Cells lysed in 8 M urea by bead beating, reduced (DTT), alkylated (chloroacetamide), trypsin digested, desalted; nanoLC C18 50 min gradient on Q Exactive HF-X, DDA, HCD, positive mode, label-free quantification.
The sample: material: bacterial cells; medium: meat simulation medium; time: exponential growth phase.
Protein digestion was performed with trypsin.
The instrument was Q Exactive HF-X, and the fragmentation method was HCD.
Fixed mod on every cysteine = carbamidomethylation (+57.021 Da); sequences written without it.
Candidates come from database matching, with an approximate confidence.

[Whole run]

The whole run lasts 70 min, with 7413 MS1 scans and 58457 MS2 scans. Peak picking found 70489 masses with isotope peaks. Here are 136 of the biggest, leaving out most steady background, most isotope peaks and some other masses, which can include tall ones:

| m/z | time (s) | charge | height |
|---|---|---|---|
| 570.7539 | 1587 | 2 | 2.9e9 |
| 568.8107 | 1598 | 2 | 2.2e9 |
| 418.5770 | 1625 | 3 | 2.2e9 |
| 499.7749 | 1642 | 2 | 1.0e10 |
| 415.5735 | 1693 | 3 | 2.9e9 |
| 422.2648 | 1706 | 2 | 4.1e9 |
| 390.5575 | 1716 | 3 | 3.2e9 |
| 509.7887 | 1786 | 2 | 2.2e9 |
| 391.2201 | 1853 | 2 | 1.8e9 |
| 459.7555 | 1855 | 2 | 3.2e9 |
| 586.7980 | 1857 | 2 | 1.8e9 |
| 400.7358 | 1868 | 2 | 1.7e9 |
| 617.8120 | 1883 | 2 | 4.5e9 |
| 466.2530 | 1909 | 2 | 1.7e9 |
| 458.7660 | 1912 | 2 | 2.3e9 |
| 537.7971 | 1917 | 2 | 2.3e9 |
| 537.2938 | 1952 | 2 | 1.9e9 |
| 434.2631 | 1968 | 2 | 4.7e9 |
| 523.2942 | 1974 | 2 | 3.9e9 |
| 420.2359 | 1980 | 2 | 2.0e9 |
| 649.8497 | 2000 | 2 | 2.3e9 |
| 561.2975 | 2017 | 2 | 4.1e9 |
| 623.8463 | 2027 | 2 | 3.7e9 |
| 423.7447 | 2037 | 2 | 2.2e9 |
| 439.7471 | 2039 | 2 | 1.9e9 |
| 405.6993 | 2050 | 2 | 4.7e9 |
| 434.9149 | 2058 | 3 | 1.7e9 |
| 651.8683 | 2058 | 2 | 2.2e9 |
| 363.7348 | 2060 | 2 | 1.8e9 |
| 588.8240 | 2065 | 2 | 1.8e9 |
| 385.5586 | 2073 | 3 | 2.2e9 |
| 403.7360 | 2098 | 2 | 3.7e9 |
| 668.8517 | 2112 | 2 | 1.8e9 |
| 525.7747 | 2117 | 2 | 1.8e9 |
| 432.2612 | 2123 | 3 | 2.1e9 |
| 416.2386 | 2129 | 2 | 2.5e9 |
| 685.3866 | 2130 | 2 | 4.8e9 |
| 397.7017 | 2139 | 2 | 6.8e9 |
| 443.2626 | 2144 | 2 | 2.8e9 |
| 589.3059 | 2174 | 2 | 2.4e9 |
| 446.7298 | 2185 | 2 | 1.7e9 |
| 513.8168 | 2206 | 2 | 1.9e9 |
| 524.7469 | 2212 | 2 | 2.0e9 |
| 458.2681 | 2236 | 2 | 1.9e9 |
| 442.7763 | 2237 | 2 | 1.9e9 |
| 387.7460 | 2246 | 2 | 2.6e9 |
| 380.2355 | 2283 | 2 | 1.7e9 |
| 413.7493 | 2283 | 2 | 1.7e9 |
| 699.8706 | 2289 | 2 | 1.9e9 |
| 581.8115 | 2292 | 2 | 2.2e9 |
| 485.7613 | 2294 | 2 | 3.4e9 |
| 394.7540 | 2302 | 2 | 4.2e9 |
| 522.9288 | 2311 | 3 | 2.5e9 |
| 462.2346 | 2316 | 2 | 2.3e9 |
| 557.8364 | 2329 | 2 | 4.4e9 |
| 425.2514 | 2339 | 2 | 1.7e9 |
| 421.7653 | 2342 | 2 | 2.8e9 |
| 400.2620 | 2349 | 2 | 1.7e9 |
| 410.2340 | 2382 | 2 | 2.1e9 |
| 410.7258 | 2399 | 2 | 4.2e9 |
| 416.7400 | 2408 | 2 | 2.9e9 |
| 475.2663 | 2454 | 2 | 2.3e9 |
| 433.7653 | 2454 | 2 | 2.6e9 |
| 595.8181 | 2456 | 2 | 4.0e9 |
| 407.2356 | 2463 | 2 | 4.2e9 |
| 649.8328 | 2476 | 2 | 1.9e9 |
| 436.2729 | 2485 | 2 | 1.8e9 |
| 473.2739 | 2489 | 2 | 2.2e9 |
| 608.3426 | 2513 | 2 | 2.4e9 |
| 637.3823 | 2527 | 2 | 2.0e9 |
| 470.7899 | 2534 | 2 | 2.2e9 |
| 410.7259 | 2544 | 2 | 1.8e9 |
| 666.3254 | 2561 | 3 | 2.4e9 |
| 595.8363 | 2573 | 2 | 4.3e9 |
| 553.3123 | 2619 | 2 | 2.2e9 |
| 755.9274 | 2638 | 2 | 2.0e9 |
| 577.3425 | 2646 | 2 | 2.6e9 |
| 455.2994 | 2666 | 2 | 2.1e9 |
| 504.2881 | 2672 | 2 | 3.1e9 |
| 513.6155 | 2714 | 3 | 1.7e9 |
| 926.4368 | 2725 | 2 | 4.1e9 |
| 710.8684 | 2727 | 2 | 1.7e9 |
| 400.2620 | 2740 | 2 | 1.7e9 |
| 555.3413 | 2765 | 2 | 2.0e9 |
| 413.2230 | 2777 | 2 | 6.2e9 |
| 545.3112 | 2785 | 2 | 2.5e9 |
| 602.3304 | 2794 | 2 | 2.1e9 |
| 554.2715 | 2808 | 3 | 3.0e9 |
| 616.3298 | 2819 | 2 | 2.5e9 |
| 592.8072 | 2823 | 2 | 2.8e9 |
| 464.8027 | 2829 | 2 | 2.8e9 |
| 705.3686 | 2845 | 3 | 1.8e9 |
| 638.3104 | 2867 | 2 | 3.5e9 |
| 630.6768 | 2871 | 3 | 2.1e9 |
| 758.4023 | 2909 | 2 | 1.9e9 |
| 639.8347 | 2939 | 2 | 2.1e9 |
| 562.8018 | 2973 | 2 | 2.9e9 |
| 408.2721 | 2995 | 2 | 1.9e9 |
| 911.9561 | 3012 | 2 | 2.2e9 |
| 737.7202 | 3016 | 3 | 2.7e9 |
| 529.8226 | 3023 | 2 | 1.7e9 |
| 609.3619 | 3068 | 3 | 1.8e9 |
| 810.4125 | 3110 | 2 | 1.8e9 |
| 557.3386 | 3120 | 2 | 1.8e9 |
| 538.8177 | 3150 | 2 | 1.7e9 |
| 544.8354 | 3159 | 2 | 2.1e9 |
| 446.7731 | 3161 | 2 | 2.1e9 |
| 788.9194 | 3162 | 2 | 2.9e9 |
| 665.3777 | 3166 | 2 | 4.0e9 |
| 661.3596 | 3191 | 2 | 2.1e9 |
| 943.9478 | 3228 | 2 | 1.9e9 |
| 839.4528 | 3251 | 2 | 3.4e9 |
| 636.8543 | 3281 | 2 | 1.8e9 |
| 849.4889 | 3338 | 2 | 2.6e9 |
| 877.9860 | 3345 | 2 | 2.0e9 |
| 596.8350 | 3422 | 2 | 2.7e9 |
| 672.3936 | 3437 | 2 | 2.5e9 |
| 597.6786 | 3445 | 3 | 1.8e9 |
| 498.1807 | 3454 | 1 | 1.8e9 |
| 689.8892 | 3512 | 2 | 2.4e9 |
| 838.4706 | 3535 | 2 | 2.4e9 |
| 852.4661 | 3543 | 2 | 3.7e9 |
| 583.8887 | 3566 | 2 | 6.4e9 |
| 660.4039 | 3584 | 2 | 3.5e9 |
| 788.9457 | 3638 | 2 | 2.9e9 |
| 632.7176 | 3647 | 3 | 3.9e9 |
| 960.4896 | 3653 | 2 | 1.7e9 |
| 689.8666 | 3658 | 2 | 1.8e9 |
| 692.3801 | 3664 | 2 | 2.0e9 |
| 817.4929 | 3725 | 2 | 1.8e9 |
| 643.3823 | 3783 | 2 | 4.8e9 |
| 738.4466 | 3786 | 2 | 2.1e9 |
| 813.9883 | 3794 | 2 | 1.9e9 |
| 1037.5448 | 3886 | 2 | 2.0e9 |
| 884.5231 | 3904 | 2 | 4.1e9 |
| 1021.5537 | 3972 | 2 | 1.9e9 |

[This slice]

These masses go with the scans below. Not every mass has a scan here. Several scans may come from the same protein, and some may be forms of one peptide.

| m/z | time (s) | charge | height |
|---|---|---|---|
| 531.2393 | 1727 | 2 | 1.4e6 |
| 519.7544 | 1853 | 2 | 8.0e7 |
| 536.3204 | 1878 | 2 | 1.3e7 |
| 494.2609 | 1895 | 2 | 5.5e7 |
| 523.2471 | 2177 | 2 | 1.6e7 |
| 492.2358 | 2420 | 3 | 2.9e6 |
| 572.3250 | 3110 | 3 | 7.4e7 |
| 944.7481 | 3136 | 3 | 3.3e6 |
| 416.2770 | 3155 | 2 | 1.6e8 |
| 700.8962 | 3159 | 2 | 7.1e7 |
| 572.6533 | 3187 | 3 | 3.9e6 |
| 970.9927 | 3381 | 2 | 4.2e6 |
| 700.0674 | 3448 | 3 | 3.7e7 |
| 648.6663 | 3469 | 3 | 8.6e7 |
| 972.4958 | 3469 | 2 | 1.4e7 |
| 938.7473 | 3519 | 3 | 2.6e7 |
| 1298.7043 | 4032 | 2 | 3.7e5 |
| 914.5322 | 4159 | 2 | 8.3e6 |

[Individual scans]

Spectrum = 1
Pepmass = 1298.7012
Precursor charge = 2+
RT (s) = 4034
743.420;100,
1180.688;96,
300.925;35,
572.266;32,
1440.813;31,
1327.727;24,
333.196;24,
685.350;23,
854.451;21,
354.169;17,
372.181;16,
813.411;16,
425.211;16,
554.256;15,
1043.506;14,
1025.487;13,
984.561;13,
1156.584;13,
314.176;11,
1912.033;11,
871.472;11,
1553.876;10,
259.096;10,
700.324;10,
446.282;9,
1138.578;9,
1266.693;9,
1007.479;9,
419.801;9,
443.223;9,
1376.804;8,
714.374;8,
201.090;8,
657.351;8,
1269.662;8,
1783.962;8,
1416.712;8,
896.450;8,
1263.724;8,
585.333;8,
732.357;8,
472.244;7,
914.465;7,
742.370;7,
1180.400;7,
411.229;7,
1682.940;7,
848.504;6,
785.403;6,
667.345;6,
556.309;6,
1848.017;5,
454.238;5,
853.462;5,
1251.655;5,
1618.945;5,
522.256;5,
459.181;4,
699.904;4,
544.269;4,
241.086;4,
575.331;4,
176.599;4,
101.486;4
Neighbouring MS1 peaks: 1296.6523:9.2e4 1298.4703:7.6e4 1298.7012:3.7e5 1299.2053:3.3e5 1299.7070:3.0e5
Matched peaks: y2 (333.20), y3 (446.28), y4 (575.33), y6 (743.42), y7 (871.47), y8 (984.56), y10 (1180.69), y11 (1327.73), y12 (1440.81), y13 (1553.88), y14 (1682.94), y17 (1912.03), b2 (259.10), b3 (372.18), b4 (443.22), b5 (572.27), b6 (685.35), b7 (742.37), b8 (813.41), b9 (914.47), b10 (1043.51), b11 (1156.58), b12 (1269.66), b13 (1416.71), y7-H2O (853.46), y7-NH3 (854.45), y11-CH4SO (1263.72), y12-CH4SO (1376.80), y14-CH4SO (1618.95), b2-H2O (241.09), b3-H2O (354.17), b4-H2O (425.21), b5-H2O (554.26), b6-H2O (667.35), b9-H2O (896.45), b10-H2O (1025.49), b11-H2O (1138.58), b12-H2O (1251.66), a5 (544.27), a6 (657.35), a7 (714.37), parent-CH4SO++ (1266.69), internal-AE (201.09), internal-ELA (314.18), internal-PAEI (411.23)
Peptide candidates:
- EELAEIGATEILM[+15.9949]PVLQPAEIWK | 99%
Protein: Proline--tRNA ligase (proS, A0A1D2LKE3)

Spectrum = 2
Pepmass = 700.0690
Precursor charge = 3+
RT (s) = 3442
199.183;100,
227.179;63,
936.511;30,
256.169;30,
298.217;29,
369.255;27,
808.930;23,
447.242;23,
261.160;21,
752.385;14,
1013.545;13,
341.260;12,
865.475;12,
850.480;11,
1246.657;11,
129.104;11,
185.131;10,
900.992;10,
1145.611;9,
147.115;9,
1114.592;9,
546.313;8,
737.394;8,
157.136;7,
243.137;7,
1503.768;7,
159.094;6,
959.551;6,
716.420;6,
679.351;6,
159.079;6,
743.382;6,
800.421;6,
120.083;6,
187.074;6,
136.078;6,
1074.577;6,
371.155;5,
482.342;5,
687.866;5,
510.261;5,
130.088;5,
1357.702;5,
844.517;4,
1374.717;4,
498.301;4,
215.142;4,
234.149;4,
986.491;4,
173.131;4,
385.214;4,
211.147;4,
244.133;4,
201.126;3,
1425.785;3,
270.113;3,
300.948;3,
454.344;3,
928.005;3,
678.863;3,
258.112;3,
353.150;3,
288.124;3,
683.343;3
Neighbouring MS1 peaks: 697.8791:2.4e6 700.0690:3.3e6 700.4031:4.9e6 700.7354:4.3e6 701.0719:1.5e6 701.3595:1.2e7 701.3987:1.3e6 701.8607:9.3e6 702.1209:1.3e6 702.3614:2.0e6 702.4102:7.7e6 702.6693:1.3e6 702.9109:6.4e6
Matched peaks: y1 (147.12), y2 (261.16), y3 (447.24), y4 (546.31), y6 (716.42), y7 (844.52), y8 (959.55), y9 (1074.58), y10 (1145.61), y11 (1246.66), y12 (1374.72), y12++ (687.87), y13 (1503.77), y13++ (752.39), y14++ (808.93), y15++ (865.48), y16++ (900.99), y17++ (936.51), b2 (227.18), b3 (298.22), b4 (369.26), b5 (482.34), y1-H2O (129.10), y1-NH3 (130.09), y2-NH3 (244.13), y12-NH3 (1357.70), y12-H2O++ (678.86), y12-NH3++ (679.35), y13-H2O++ (743.38), y14-NH3++ (800.42), y17-NH3++ (928.01), a2 (199.18), a4 (341.26), a5 (454.34), internal-LA-CO (157.14), internal-AD-CO (159.08), internal-LA (185.13), internal-AD (187.07), internal-IE-CO (215.14), internal-IE (243.14), internal-LAA (256.17), internal-EQ (258.11), internal-TAD-H2O (270.11), internal-TAD (288.12), imm. W (159.09)
Peptide candidates:
- LLAAIIEQTADDKGLVWNK | 99%
Protein: Proline--tRNA ligase (proS, A0A1D2LKE3)

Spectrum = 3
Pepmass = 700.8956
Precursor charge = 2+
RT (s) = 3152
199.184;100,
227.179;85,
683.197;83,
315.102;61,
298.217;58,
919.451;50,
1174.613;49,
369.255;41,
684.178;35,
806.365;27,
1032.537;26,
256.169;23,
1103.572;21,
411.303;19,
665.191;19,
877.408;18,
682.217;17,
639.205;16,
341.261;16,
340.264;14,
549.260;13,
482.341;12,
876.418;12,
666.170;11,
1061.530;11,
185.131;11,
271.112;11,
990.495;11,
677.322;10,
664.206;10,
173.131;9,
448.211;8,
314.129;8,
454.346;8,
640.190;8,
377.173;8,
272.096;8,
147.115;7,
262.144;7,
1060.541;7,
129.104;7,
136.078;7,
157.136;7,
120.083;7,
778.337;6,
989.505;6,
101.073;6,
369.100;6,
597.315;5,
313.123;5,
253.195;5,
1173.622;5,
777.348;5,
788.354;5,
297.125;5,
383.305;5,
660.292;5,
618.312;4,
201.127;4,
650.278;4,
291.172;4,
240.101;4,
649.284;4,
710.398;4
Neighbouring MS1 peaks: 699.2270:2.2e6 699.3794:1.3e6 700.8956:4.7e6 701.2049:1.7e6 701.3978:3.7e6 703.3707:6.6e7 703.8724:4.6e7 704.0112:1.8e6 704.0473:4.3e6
Relative to scan 2, the neutral mass is about 697.41 Da lighter. Shared peaks include scan 2's b2, b3, b4, b5 and y1. Moved by the same mass: that scan's y8 to 262.14 (y2 here), y9 to 377.17 (y3 here), y10 to 448.21 (y4 here), y11 to 549.26 (y5 here), y12 to 677.32 (y6 here).
Matched peaks: y1 (147.12), y2 (262.14), y3 (377.17), y4 (448.21), y5 (549.26), y6 (677.32), y7 (806.37), y8 (919.45), y9 (1032.54), y10 (1103.57), y11 (1174.61), b2 (227.18), b3 (298.22), b4 (369.26), b5 (482.34), y1-H2O (129.10), y6-NH3 (660.29), y7-H2O (788.35), a2 (199.18), a4 (341.26), a5 (454.35), internal-LA-CO (157.14), internal-LA (185.13), internal-LAA (256.17), imm. Q (101.07)
Peptide candidates:
- LLAAIIEQTADDK | 99%
Protein: Proline--tRNA ligase (proS, A0A1D2LKE3)
Another precursor seems to contribute: LILAIVQDQDSGK (2+, m/z 700.40): y3 (291.17), b3 (340.26), b4 (411.30), y6 (649.28), y7 (777.35), y8 (876.42), y9 (989.51), y10 (1060.54), y11 (1173.62)

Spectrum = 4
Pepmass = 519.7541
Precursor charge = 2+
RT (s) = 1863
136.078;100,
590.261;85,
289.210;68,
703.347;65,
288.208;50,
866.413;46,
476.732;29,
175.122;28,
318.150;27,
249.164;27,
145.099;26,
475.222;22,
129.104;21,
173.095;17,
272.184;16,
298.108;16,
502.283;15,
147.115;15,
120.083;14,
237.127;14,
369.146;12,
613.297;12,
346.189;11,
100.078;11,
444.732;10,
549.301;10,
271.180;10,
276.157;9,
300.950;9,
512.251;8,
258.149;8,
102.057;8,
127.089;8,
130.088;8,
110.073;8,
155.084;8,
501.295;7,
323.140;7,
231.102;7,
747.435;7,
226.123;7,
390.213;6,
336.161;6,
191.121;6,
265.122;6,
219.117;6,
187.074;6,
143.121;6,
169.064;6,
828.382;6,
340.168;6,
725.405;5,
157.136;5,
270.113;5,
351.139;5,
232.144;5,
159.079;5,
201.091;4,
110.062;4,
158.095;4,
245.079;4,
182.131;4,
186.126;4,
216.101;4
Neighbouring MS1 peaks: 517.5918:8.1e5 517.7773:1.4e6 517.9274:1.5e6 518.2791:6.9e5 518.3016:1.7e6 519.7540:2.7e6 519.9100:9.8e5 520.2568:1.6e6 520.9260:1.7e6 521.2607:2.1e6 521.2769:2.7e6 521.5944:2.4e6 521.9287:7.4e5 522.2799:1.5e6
Matched peaks: y1 (175.12), y2 (232.14), y3 (346.19), y5 (590.26), y6 (703.35), y7 (866.41), b2 (173.10), b3 (336.16), y1-NH3 (158.10), b2-H2O (155.08), b3-H2O (318.15), a2 (145.10), internal-TY-CO (237.13), internal-DE (245.08), internal-TY (265.12), imm. E (102.06), imm. Y (136.08)
Peptide candidates:
- ATYLDENGR | 99%
Protein: Proline--tRNA ligase (proS, A0A1D2LKE3)

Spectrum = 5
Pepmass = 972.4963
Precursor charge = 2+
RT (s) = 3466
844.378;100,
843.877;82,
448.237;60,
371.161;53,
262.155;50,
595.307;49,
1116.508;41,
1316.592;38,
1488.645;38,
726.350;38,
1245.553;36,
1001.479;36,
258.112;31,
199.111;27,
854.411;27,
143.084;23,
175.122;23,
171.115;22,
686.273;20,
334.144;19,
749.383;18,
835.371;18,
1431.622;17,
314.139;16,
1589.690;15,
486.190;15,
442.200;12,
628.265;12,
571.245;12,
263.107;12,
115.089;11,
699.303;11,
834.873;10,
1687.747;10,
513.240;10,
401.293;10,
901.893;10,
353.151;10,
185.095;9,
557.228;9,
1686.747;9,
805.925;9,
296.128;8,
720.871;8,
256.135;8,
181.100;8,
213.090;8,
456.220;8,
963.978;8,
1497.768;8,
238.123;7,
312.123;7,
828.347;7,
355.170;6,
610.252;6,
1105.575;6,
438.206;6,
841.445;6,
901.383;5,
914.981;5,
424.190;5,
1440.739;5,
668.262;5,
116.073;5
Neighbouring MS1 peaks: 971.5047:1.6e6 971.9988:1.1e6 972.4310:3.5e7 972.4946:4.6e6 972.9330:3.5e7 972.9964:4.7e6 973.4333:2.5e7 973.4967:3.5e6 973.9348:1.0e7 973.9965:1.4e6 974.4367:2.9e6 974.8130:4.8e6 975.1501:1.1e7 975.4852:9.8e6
Matched peaks: y1 (175.12), y3 (401.29), y9 (1105.58), y12 (1440.74), y12++ (720.87), y13 (1497.77), y13++ (749.38), y14++ (805.93), y15++ (841.45), y16++ (914.98), b2 (263.11), b3 (334.14), parent-NH3++ (963.98)
Peptide candidates:
- DFALGPTHEEMVTDLLR | 90%
Protein: Proline--tRNA ligase (proS, A0A1D2LKE3)
Another precursor seems to contribute: AADPTGDAEDFQMFWSR (2+, m/z 972.43): b2 (143.08), b3 (258.11), y2 (262.16), y3 (448.24), b5 (456.22), b6 (513.24), y4 (595.31), b7 (628.27), b8 (699.30), y5 (726.35), b9 (828.35), y6 (854.41), y7 (1001.48), y8 (1116.51), y9 (1245.55), y10 (1316.59), y11 (1431.62), y12 (1488.65), y13 (1589.69), y14 (1686.75)

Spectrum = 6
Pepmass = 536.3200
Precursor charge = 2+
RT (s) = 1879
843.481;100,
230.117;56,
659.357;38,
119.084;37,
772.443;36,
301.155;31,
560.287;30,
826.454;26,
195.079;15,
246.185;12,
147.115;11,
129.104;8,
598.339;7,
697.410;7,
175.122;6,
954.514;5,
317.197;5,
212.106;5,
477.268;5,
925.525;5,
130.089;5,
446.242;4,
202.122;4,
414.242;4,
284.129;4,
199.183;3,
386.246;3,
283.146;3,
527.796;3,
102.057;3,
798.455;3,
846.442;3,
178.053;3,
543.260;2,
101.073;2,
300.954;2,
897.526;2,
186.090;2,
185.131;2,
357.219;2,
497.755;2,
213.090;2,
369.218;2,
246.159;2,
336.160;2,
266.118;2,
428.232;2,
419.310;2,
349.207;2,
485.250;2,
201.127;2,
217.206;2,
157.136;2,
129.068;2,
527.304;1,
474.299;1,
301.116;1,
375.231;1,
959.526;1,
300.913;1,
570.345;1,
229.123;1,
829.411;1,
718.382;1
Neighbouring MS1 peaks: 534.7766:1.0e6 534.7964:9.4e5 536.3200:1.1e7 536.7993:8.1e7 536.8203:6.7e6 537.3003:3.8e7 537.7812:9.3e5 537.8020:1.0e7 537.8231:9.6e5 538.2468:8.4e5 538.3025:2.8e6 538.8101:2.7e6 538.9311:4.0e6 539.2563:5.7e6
Matched peaks: y1 (147.12), y2 (246.19), y3 (375.23), y4 (474.30), b4 (428.23), b5 (485.25), b6 (598.34), b7 (697.41), b7++ (349.21), b8 (826.45), b9 (925.53), y1-H2O (129.10), y1-NH3 (130.09), y3-H2O (357.22), y9-H2O (897.53), a6 (570.35), a8 (798.46), imm. E (102.06)
Peptide candidates:
- RAAEGIVEVK | 99%
Protein: Proline--tRNA ligase (proS, A0A1D2LKE3)
Another precursor seems to contribute: TQALVNEAAR (2+, m/z 536.80): y1 (175.12), b2 (230.12), y2 (246.16), b3 (301.16), y3 (317.20), b4 (414.24), y4 (446.24), y5 (560.29), y6 (659.36), y7 (772.44), y8 (843.48)

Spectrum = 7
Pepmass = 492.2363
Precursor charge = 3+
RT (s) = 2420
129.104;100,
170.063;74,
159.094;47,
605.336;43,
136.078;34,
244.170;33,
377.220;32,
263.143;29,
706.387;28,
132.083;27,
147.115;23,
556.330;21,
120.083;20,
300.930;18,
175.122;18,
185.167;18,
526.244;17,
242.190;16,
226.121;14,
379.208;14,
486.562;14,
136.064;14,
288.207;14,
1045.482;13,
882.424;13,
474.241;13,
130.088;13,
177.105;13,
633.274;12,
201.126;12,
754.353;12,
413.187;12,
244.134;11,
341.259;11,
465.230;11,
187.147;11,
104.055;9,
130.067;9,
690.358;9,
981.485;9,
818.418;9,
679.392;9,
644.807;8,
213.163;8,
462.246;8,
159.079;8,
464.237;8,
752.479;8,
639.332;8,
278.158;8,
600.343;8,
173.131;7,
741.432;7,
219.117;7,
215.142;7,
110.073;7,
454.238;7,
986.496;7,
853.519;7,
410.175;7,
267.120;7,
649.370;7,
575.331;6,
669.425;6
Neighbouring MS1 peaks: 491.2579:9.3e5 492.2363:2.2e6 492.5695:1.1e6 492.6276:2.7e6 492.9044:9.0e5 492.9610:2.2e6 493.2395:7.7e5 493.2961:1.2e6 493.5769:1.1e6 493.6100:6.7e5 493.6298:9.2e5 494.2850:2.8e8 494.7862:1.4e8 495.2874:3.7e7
Matched peaks: y1 (147.12), y2 (278.16), y3 (379.21), y4 (526.24), y5 (639.33), y6 (754.35), y8 (882.42), y9 (1045.48), y11++ (644.81), y1-H2O (129.10), y1-NH3 (130.09), y4-CH4SO (462.25), y5-CH4SO (575.33), y6-CH4SO (690.36), y8-CH4SO (818.42), y9-CH4SO (981.49), b3-NH3 (413.19), b5-NH3 (633.27), b7-NH3++ (410.18), parent-NH3+++ (486.56), imm. M (104.06), imm. Y (136.08), imm. W (159.09)
Peptide candidates:
- WDKYGADLM[+15.9949]TMK | 98%
Protein: Proline--tRNA ligase (proS, A0A1D2LKE3)

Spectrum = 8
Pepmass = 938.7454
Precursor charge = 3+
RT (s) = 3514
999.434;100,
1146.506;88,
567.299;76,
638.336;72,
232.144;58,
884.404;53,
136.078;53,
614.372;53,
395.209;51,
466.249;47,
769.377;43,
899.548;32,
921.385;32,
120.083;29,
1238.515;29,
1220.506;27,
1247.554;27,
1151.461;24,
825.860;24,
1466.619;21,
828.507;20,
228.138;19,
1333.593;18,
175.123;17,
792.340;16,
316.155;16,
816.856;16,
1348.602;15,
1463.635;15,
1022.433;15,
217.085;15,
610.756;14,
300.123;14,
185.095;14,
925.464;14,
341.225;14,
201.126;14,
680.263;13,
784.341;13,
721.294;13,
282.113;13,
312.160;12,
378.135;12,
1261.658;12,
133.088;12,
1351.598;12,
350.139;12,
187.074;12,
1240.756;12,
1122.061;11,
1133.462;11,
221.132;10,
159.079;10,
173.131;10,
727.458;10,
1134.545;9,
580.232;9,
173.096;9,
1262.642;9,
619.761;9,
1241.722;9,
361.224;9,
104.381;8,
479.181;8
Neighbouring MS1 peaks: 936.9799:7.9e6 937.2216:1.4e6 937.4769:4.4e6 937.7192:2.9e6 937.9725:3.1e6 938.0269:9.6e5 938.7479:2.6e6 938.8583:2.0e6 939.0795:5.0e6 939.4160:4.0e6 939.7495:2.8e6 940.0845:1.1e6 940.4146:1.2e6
Matched peaks: y1 (175.12), y2 (232.14), y3 (395.21), y4 (466.25), y5 (567.30), y6 (638.34), y7 (769.38), y8 (884.40), y9 (999.43), y10 (1146.51), y11 (1247.55), y12 (1348.60), y13 (1463.64), b2 (187.07), b3 (350.14), b7 (792.34), b8 (921.39), b9 (1022.43), b11 (1238.52), b11++ (619.76), b12 (1351.60), b13 (1466.62), b14++ (784.34), b10-H2O (1133.46), b11-H2O (1220.51), b11-H2O++ (610.76), b12-H2O (1333.59), b15-H2O++ (825.86), a2 (159.08), internal-AT (173.10), internal-SL-CO (173.13), internal-SL (201.13), internal-ES (217.09), internal-SLD (316.16), internal-FDD (378.14), internal-TFDD (479.18), imm. F (120.08), imm. Y (136.08)
Peptide candidates:
- DAYSFHAETESLDTTFDDMATAYGR | 99%
Protein: Proline--tRNA ligase (proS, A0A1D2LKE3)

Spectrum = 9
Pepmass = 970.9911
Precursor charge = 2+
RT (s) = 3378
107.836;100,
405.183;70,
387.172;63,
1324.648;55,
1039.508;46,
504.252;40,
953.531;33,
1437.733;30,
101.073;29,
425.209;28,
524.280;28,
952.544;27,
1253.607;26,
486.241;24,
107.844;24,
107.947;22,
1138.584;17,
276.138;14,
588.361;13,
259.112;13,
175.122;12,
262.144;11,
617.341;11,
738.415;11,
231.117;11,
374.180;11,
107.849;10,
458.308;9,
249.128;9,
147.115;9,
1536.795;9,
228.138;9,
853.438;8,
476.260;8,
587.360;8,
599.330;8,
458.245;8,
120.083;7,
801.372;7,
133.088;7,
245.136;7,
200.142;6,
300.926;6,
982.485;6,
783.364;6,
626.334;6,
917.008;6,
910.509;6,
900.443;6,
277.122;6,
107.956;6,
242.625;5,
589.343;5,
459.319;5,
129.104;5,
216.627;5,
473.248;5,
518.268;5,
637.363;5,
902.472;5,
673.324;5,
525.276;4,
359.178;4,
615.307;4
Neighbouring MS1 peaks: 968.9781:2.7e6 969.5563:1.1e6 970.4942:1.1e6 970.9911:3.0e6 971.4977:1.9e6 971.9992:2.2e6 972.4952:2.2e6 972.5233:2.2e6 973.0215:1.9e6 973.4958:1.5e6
Matched peaks: y1 (147.12), y2 (262.14), y3 (425.21), y4 (524.28), y5 (637.36), y6 (738.42), y7 (853.44), y8 (982.49), y9 (1039.51), y10 (1138.58), y11 (1253.61), y12 (1324.65), y13 (1437.73), y14 (1536.80), b2 (277.12), b3 (405.18), b4 (504.25), b5 (617.34), b8 (902.47), y1-H2O (129.10), b2-H2O (259.11), b3-H2O (387.17), b4-H2O (486.24), b5-H2O (599.33), a2 (249.13), a4 (476.26), a5 (589.34), internal-QV-CO (200.14), internal-QV (228.14), internal-FQ (276.14), imm. Q (101.07), imm. F (120.08)
Peptide candidates:
- EFQVIADVGEDTIVYDK | 99%
Protein: Proline--tRNA ligase (proS, A0A1D2LKE3)

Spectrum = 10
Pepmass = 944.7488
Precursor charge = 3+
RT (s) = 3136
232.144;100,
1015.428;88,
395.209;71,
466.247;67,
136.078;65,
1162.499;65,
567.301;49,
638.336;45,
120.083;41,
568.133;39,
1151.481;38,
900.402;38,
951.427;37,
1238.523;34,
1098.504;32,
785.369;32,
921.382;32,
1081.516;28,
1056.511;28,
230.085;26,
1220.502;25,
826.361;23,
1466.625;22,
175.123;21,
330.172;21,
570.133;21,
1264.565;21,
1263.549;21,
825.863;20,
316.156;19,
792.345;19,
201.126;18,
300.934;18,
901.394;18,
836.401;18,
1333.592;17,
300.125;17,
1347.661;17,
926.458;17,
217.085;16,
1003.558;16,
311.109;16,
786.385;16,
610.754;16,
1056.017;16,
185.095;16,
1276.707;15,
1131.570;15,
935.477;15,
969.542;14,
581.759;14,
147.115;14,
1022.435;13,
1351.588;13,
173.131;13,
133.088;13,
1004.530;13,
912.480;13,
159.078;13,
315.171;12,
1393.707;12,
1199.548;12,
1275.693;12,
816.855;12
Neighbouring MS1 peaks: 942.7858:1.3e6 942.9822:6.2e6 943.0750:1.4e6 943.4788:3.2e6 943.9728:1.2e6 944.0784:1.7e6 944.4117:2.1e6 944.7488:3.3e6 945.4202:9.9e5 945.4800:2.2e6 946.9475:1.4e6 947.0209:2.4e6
Matched peaks: y1 (175.12), y2 (232.14), y3 (395.21), y4 (466.25), y5 (567.30), y6 (638.34), y7 (785.37), y8 (900.40), y9 (1015.43), y10 (1162.50), y10++ (581.76), y11 (1263.55), b7 (792.35), b8 (921.38), b9 (1022.44), b10 (1151.48), b11 (1238.52), b12 (1351.59), b13 (1466.63), y8-CH4SO (836.40), y9-CH4SO (951.43), y10-CH4SO (1098.50), y11-CH4SO (1199.55), b11-H2O (1220.50), b11-H2O++ (610.75), b12-H2O (1333.59), b15-H2O++ (825.86), a2 (159.08), internal-SL-CO (173.13), internal-SL (201.13), internal-ES (217.09), internal-SLD (316.16), internal-ESL (330.17), imm. F (120.08), imm. Y (136.08), b15-H2O++ 13C (826.36)
Peptide candidates:
- DAYSFHAETESLDTTFDDM[+15.9949]ATAYGR at M+2 | 99%
Protein: Proline--tRNA ligase (proS, A0A1D2LKE3)

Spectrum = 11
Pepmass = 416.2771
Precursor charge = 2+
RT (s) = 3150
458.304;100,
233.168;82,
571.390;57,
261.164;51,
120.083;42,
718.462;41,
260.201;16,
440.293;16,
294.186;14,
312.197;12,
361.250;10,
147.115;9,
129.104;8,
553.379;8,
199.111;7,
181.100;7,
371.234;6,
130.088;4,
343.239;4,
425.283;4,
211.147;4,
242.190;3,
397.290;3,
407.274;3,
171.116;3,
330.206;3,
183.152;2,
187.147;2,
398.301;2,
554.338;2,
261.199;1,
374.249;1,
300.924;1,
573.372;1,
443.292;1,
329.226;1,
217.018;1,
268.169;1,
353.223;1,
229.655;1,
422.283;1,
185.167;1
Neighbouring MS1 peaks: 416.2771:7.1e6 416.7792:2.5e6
Matched peaks: y1 (147.12), y2 (260.20), y3 (361.25), y4 (458.30), y4++ (229.66), y5 (571.39), y6 (718.46), b2 (261.16), b3 (374.25), y1-H2O (129.10), y1-NH3 (130.09), y2-H2O (242.19), y3-H2O (343.24), y4-H2O (440.29), y5-H2O (553.38), b5-H2O (554.34), a2 (233.17), parent-H2O++ (407.27), internal-PT-CO (171.12), internal-PT-H2O (181.10), internal-IP-CO (183.15), internal-PT (199.11), internal-IP (211.15), internal-IPT-H2O (294.19), internal-IPT (312.20), internal-IPTL (425.28), imm. F (120.08)
Peptide candidates:
- IFIPTLK | 99%
Protein: Proline--tRNA ligase (proS, A0A1D2LKE3)

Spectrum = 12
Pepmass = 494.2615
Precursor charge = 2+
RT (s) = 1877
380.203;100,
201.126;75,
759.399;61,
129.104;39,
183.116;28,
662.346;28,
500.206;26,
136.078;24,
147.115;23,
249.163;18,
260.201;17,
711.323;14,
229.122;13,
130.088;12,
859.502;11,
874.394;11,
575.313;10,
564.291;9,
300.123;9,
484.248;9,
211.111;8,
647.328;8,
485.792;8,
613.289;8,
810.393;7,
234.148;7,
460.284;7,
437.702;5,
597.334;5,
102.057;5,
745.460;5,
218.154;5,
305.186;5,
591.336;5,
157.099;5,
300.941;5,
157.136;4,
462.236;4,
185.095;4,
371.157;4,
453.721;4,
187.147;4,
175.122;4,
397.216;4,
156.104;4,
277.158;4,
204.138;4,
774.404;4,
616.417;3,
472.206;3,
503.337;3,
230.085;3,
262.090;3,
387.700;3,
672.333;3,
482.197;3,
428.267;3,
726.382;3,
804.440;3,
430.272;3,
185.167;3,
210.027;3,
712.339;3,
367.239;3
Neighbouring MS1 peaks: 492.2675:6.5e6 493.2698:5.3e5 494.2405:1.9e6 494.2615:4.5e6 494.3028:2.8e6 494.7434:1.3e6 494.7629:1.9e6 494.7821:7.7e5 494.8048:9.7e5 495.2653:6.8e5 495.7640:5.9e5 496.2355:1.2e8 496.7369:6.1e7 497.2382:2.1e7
Matched peaks: y1 (147.12), y2 (260.20), y4 (460.28), y5 (575.31), y6 (662.35), y7 (759.40), y7++ (380.20), b2 (229.12), y1-H2O (129.10), y1-NH3 (130.09), b2-H2O (211.11), a1 (102.06), a2 (201.13), internal-PS-CO (157.10), internal-PS (185.10), internal-PSD (300.12), internal-PSDAE (500.21), internal-PSDAEI (613.29)
Peptide candidates:
- EVPSDAEIK | 99%
Protein: Proline--tRNA ligase (proS, A0A1D2LKE3)
Another precursor seems to contribute: M[+15.9949]NELSYSK (2+, m/z 494.24): y2 (234.15), b2 (262.09), y3 (397.22), y4 (484.25), y5 (597.33), y6 (726.38)

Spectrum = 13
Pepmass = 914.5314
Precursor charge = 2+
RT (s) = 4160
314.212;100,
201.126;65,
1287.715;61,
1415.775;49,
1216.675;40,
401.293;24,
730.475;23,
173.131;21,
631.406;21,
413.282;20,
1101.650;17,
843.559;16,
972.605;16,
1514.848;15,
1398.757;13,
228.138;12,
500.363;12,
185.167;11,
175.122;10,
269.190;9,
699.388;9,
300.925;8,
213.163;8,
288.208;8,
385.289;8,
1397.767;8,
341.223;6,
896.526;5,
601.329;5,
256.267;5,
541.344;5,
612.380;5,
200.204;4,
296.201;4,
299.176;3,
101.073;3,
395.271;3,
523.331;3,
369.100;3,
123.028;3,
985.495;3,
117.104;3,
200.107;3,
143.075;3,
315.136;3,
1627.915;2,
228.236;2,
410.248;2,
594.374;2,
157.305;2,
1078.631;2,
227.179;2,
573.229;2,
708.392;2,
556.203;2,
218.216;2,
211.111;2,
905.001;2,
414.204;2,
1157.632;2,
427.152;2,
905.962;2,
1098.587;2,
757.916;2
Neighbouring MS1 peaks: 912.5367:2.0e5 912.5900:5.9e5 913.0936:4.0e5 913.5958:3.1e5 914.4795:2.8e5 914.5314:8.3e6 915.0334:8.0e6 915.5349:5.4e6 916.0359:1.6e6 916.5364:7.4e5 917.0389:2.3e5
Matched peaks: y1 (175.12), y2 (288.21), y3 (401.29), y4 (500.36), y5 (631.41), y6 (730.48), y7 (843.56), y8 (972.61), y9 (1101.65), y10 (1216.68), y11 (1287.72), y12 (1415.78), y12++ (708.39), y13 (1514.85), b2 (201.13), b3 (314.21), b4 (413.28), b5 (541.34), b6 (612.38), b9 (985.50), b10 (1098.59), y12-H2O (1397.77), y12-NH3 (1398.76), y12-H2O++ (699.39), b3-H2O (296.20), b4-H2O (395.27), b5-H2O (523.33), b6-H2O (594.37), a2 (173.13), a4 (385.29), internal-LV-CO (185.17), internal-QA (200.11), internal-LV (213.16), internal-LL (227.18), internal-VQ (228.14), internal-VQA (299.18), internal-QAD (315.14), internal-LVQ (341.22), internal-VQAD (414.20), imm. Q (101.07)
Peptide candidates:
- SLLVQADEEIVMVLLR | 99%
Protein: Proline--tRNA ligase (proS, A0A1D2LKE3)

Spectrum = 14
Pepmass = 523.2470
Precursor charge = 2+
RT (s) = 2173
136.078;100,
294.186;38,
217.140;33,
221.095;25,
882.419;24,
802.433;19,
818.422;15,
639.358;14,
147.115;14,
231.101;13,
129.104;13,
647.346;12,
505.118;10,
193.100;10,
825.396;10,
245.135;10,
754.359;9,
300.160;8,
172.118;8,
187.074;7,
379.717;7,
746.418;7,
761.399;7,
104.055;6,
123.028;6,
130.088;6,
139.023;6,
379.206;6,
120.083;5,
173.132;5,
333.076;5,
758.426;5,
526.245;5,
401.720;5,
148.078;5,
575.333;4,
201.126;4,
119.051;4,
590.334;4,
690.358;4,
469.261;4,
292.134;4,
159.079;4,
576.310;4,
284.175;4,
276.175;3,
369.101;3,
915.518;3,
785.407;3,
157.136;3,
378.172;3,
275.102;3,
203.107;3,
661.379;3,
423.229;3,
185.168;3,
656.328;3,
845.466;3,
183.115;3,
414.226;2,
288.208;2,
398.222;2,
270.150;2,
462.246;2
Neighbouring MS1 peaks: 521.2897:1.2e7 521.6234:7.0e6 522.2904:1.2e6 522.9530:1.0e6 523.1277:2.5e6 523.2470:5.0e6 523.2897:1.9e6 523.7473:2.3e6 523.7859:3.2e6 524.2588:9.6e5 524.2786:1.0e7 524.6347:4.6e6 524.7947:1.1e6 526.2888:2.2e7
Against scan 7, this peptide measures about 429.21 Da lighter. Shared peaks include that scan's y1, y3, y4, y6 and y8.
Matched peaks: y1 (147.12), y3 (379.21), y4 (526.25), y6 (754.36), y7 (825.40), y8 (882.42), b2 (221.10), b3 (292.13), y1-H2O (129.10), y1-NH3 (130.09), y4-CH4SO (462.25), y5-CH4SO (575.33), y6-CH4SO (690.36), y7-CH4SO (761.40), y8-CH4SO (818.42), a2 (193.10), imm. M (104.06), imm. Y (136.08)
Peptide candidates:
- YGADLM[+15.9949]TMK | 95%
Protein: Proline--tRNA ligase (proS, A0A1D2LKE3)
Another precursor seems to contribute: DALVAAEAASK (2+, m/z 523.29): b2 (187.07), b3 (300.16), y6 (576.31), y7 (647.35), y8 (746.42)

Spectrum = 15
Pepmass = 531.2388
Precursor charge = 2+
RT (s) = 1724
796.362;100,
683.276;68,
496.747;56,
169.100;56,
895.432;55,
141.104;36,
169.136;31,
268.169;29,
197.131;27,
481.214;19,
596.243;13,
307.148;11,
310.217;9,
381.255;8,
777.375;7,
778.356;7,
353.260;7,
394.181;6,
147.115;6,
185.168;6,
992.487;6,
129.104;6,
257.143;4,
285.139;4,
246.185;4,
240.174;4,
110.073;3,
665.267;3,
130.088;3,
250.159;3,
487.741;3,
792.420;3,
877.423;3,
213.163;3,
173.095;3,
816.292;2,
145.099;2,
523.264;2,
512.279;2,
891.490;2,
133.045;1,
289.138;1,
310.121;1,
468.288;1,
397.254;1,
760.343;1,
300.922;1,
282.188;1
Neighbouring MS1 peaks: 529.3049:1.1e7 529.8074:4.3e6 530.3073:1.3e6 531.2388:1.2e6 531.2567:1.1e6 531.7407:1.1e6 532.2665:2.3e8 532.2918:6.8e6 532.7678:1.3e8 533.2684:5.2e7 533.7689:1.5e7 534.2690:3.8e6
Matched peaks: none made
Peptide candidates: no peptide assigned

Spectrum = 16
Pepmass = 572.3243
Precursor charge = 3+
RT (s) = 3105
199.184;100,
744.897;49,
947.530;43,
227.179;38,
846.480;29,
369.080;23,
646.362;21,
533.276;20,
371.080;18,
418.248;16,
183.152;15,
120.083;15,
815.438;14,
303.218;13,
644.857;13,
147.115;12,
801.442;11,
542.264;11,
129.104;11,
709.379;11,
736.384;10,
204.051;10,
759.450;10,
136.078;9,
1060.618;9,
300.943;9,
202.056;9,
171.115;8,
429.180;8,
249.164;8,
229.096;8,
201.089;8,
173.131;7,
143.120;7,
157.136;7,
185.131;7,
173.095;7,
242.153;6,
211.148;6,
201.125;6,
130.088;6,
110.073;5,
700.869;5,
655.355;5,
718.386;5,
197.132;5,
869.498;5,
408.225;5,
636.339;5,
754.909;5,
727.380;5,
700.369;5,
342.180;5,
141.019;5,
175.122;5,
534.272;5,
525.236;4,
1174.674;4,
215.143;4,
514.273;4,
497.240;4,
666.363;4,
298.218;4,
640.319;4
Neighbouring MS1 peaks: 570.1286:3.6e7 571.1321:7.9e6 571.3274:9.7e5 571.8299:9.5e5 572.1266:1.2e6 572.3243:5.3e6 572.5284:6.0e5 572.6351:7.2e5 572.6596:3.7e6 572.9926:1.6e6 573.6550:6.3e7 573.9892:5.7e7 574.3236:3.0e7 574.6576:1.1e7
Matched peaks: y1 (147.12), y2 (303.22), y3 (418.25), y4 (533.28), y5 (646.36), y6 (759.45), y7 (846.48), y8 (947.53), y9 (1060.62), y11++ (644.86), y12++ (709.38), y13++ (744.90), y14++ (801.44), b2 (227.18), b3 (298.22), b6 (655.36), y1-H2O (129.10), y1-NH3 (130.09), y11-NH3++ (636.34), y12-H2O++ (700.37), y12-NH3++ (700.87), y13-NH3++ (736.38), a2 (199.18), internal-LA-CO (157.14), internal-AE-CO (173.10), internal-SL-CO (173.13), internal-LA (185.13), internal-LT-H2O (197.13), internal-AE (201.09), internal-SL (201.13), internal-LT (215.14), internal-NN (229.10), internal-NNL (342.18), internal-AENN (429.18)
Peptide candidates:
- LLAENNLTSLIDDRK | 99%
Protein: Proline--tRNA ligase (proS, A0A1D2LKE3)

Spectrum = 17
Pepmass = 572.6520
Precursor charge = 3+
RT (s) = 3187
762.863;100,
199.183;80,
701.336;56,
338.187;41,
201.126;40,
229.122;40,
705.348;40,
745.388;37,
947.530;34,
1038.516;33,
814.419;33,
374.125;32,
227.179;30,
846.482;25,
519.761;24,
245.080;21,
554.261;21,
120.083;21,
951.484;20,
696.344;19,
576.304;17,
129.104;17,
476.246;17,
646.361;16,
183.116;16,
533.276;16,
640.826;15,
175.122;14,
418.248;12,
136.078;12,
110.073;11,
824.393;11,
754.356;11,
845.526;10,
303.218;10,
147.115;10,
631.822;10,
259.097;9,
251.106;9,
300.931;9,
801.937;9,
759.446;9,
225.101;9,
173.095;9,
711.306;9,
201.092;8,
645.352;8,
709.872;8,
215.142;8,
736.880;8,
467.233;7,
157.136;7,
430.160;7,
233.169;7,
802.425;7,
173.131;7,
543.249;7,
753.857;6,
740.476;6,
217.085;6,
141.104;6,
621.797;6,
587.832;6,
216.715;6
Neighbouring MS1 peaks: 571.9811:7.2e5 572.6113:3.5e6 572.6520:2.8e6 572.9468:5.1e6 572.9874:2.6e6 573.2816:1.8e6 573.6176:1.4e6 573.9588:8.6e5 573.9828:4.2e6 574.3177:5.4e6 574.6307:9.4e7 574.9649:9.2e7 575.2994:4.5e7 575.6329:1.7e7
Compared with scan 16, this peptide measures about 0.98 Da heavier. The peaks in common include scan 16's y1, y2, y3, y4, y5, y6, y7 and y8. Shifted by that mass, divided by the ion's charge: scan 16's y11++ to 645.35, y12++ to 709.87, y13++ to 745.39, y14++ to 801.94.
Matched peaks: y1 (147.12), y2 (303.22), y3 (418.25), y4 (533.28), y5 (646.36), y6 (759.45), y7 (846.48), y8 (947.53), y10++ (587.83), y11++ (645.35), y12++ (709.87), y13++ (745.39), y14++ (801.94), b2 (227.18), y1-H2O (129.10), y13-NH3++ (736.88), a2 (199.18), internal-AEN[+0.9840]N (430.16)
Peptide candidates:
- LLAEN[+0.9840]NLTSLIDDRK | 90%
- LLAENN[+0.9840]LTSLIDDRK | 5%
Protein: Proline--tRNA ligase (proS, A0A1D2LKE3)

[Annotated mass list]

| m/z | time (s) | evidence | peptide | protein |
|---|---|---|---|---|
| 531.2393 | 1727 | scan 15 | unassigned | - |
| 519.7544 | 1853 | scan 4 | ATYLDENGR | proS |
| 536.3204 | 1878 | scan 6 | RAAEGIVEVK | proS |
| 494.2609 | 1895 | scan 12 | EVPSDAEIK | proS |
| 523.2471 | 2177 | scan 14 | YGADLM[+15.9949]TMK | proS |
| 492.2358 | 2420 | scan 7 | WDKYGADLM[+15.9949]TMK | proS |
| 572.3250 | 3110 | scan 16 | LLAENNLTSLIDDRK | proS |
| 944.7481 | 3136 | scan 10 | DAYSFHAETESLDTTFDDM[+15.9949]ATAYGR at M+2 | proS |
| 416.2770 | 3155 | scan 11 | IFIPTLK | proS |
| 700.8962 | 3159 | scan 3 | LLAAIIEQTADDK | proS |
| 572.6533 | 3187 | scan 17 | LLAEN[+0.9840]NLTSLIDDRK (site uncertain) | proS |
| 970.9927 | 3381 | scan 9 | EFQVIADVGEDTIVYDK | proS |
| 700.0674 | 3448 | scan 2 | LLAAIIEQTADDKGLVWNK | proS |
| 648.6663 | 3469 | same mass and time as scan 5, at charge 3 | DFALGPTHEEMVTDLLR | proS |
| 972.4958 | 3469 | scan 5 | DFALGPTHEEMVTDLLR | proS |
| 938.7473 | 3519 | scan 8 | DAYSFHAETESLDTTFDDMATAYGR | proS |
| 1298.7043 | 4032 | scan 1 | EELAEIGATEILM[+15.9949]PVLQPAEIWK | proS |
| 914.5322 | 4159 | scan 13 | SLLVQADEEIVMVLLR | proS |

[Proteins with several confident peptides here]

- Scans 1, 2, 3, 4, 5, 6, 7, 8, 9, 10, 11, 12, 13, 14, 16 and 17: 14 peptides of Proline--tRNA ligase (proS, A0A1D2LKE3). These scans cover residues 6-21, 59-81, 86-97, 103-119, 159-183, 209-225, 280-295, 424-432, 448-466, 495-509 and 533-542 of its 566 residues.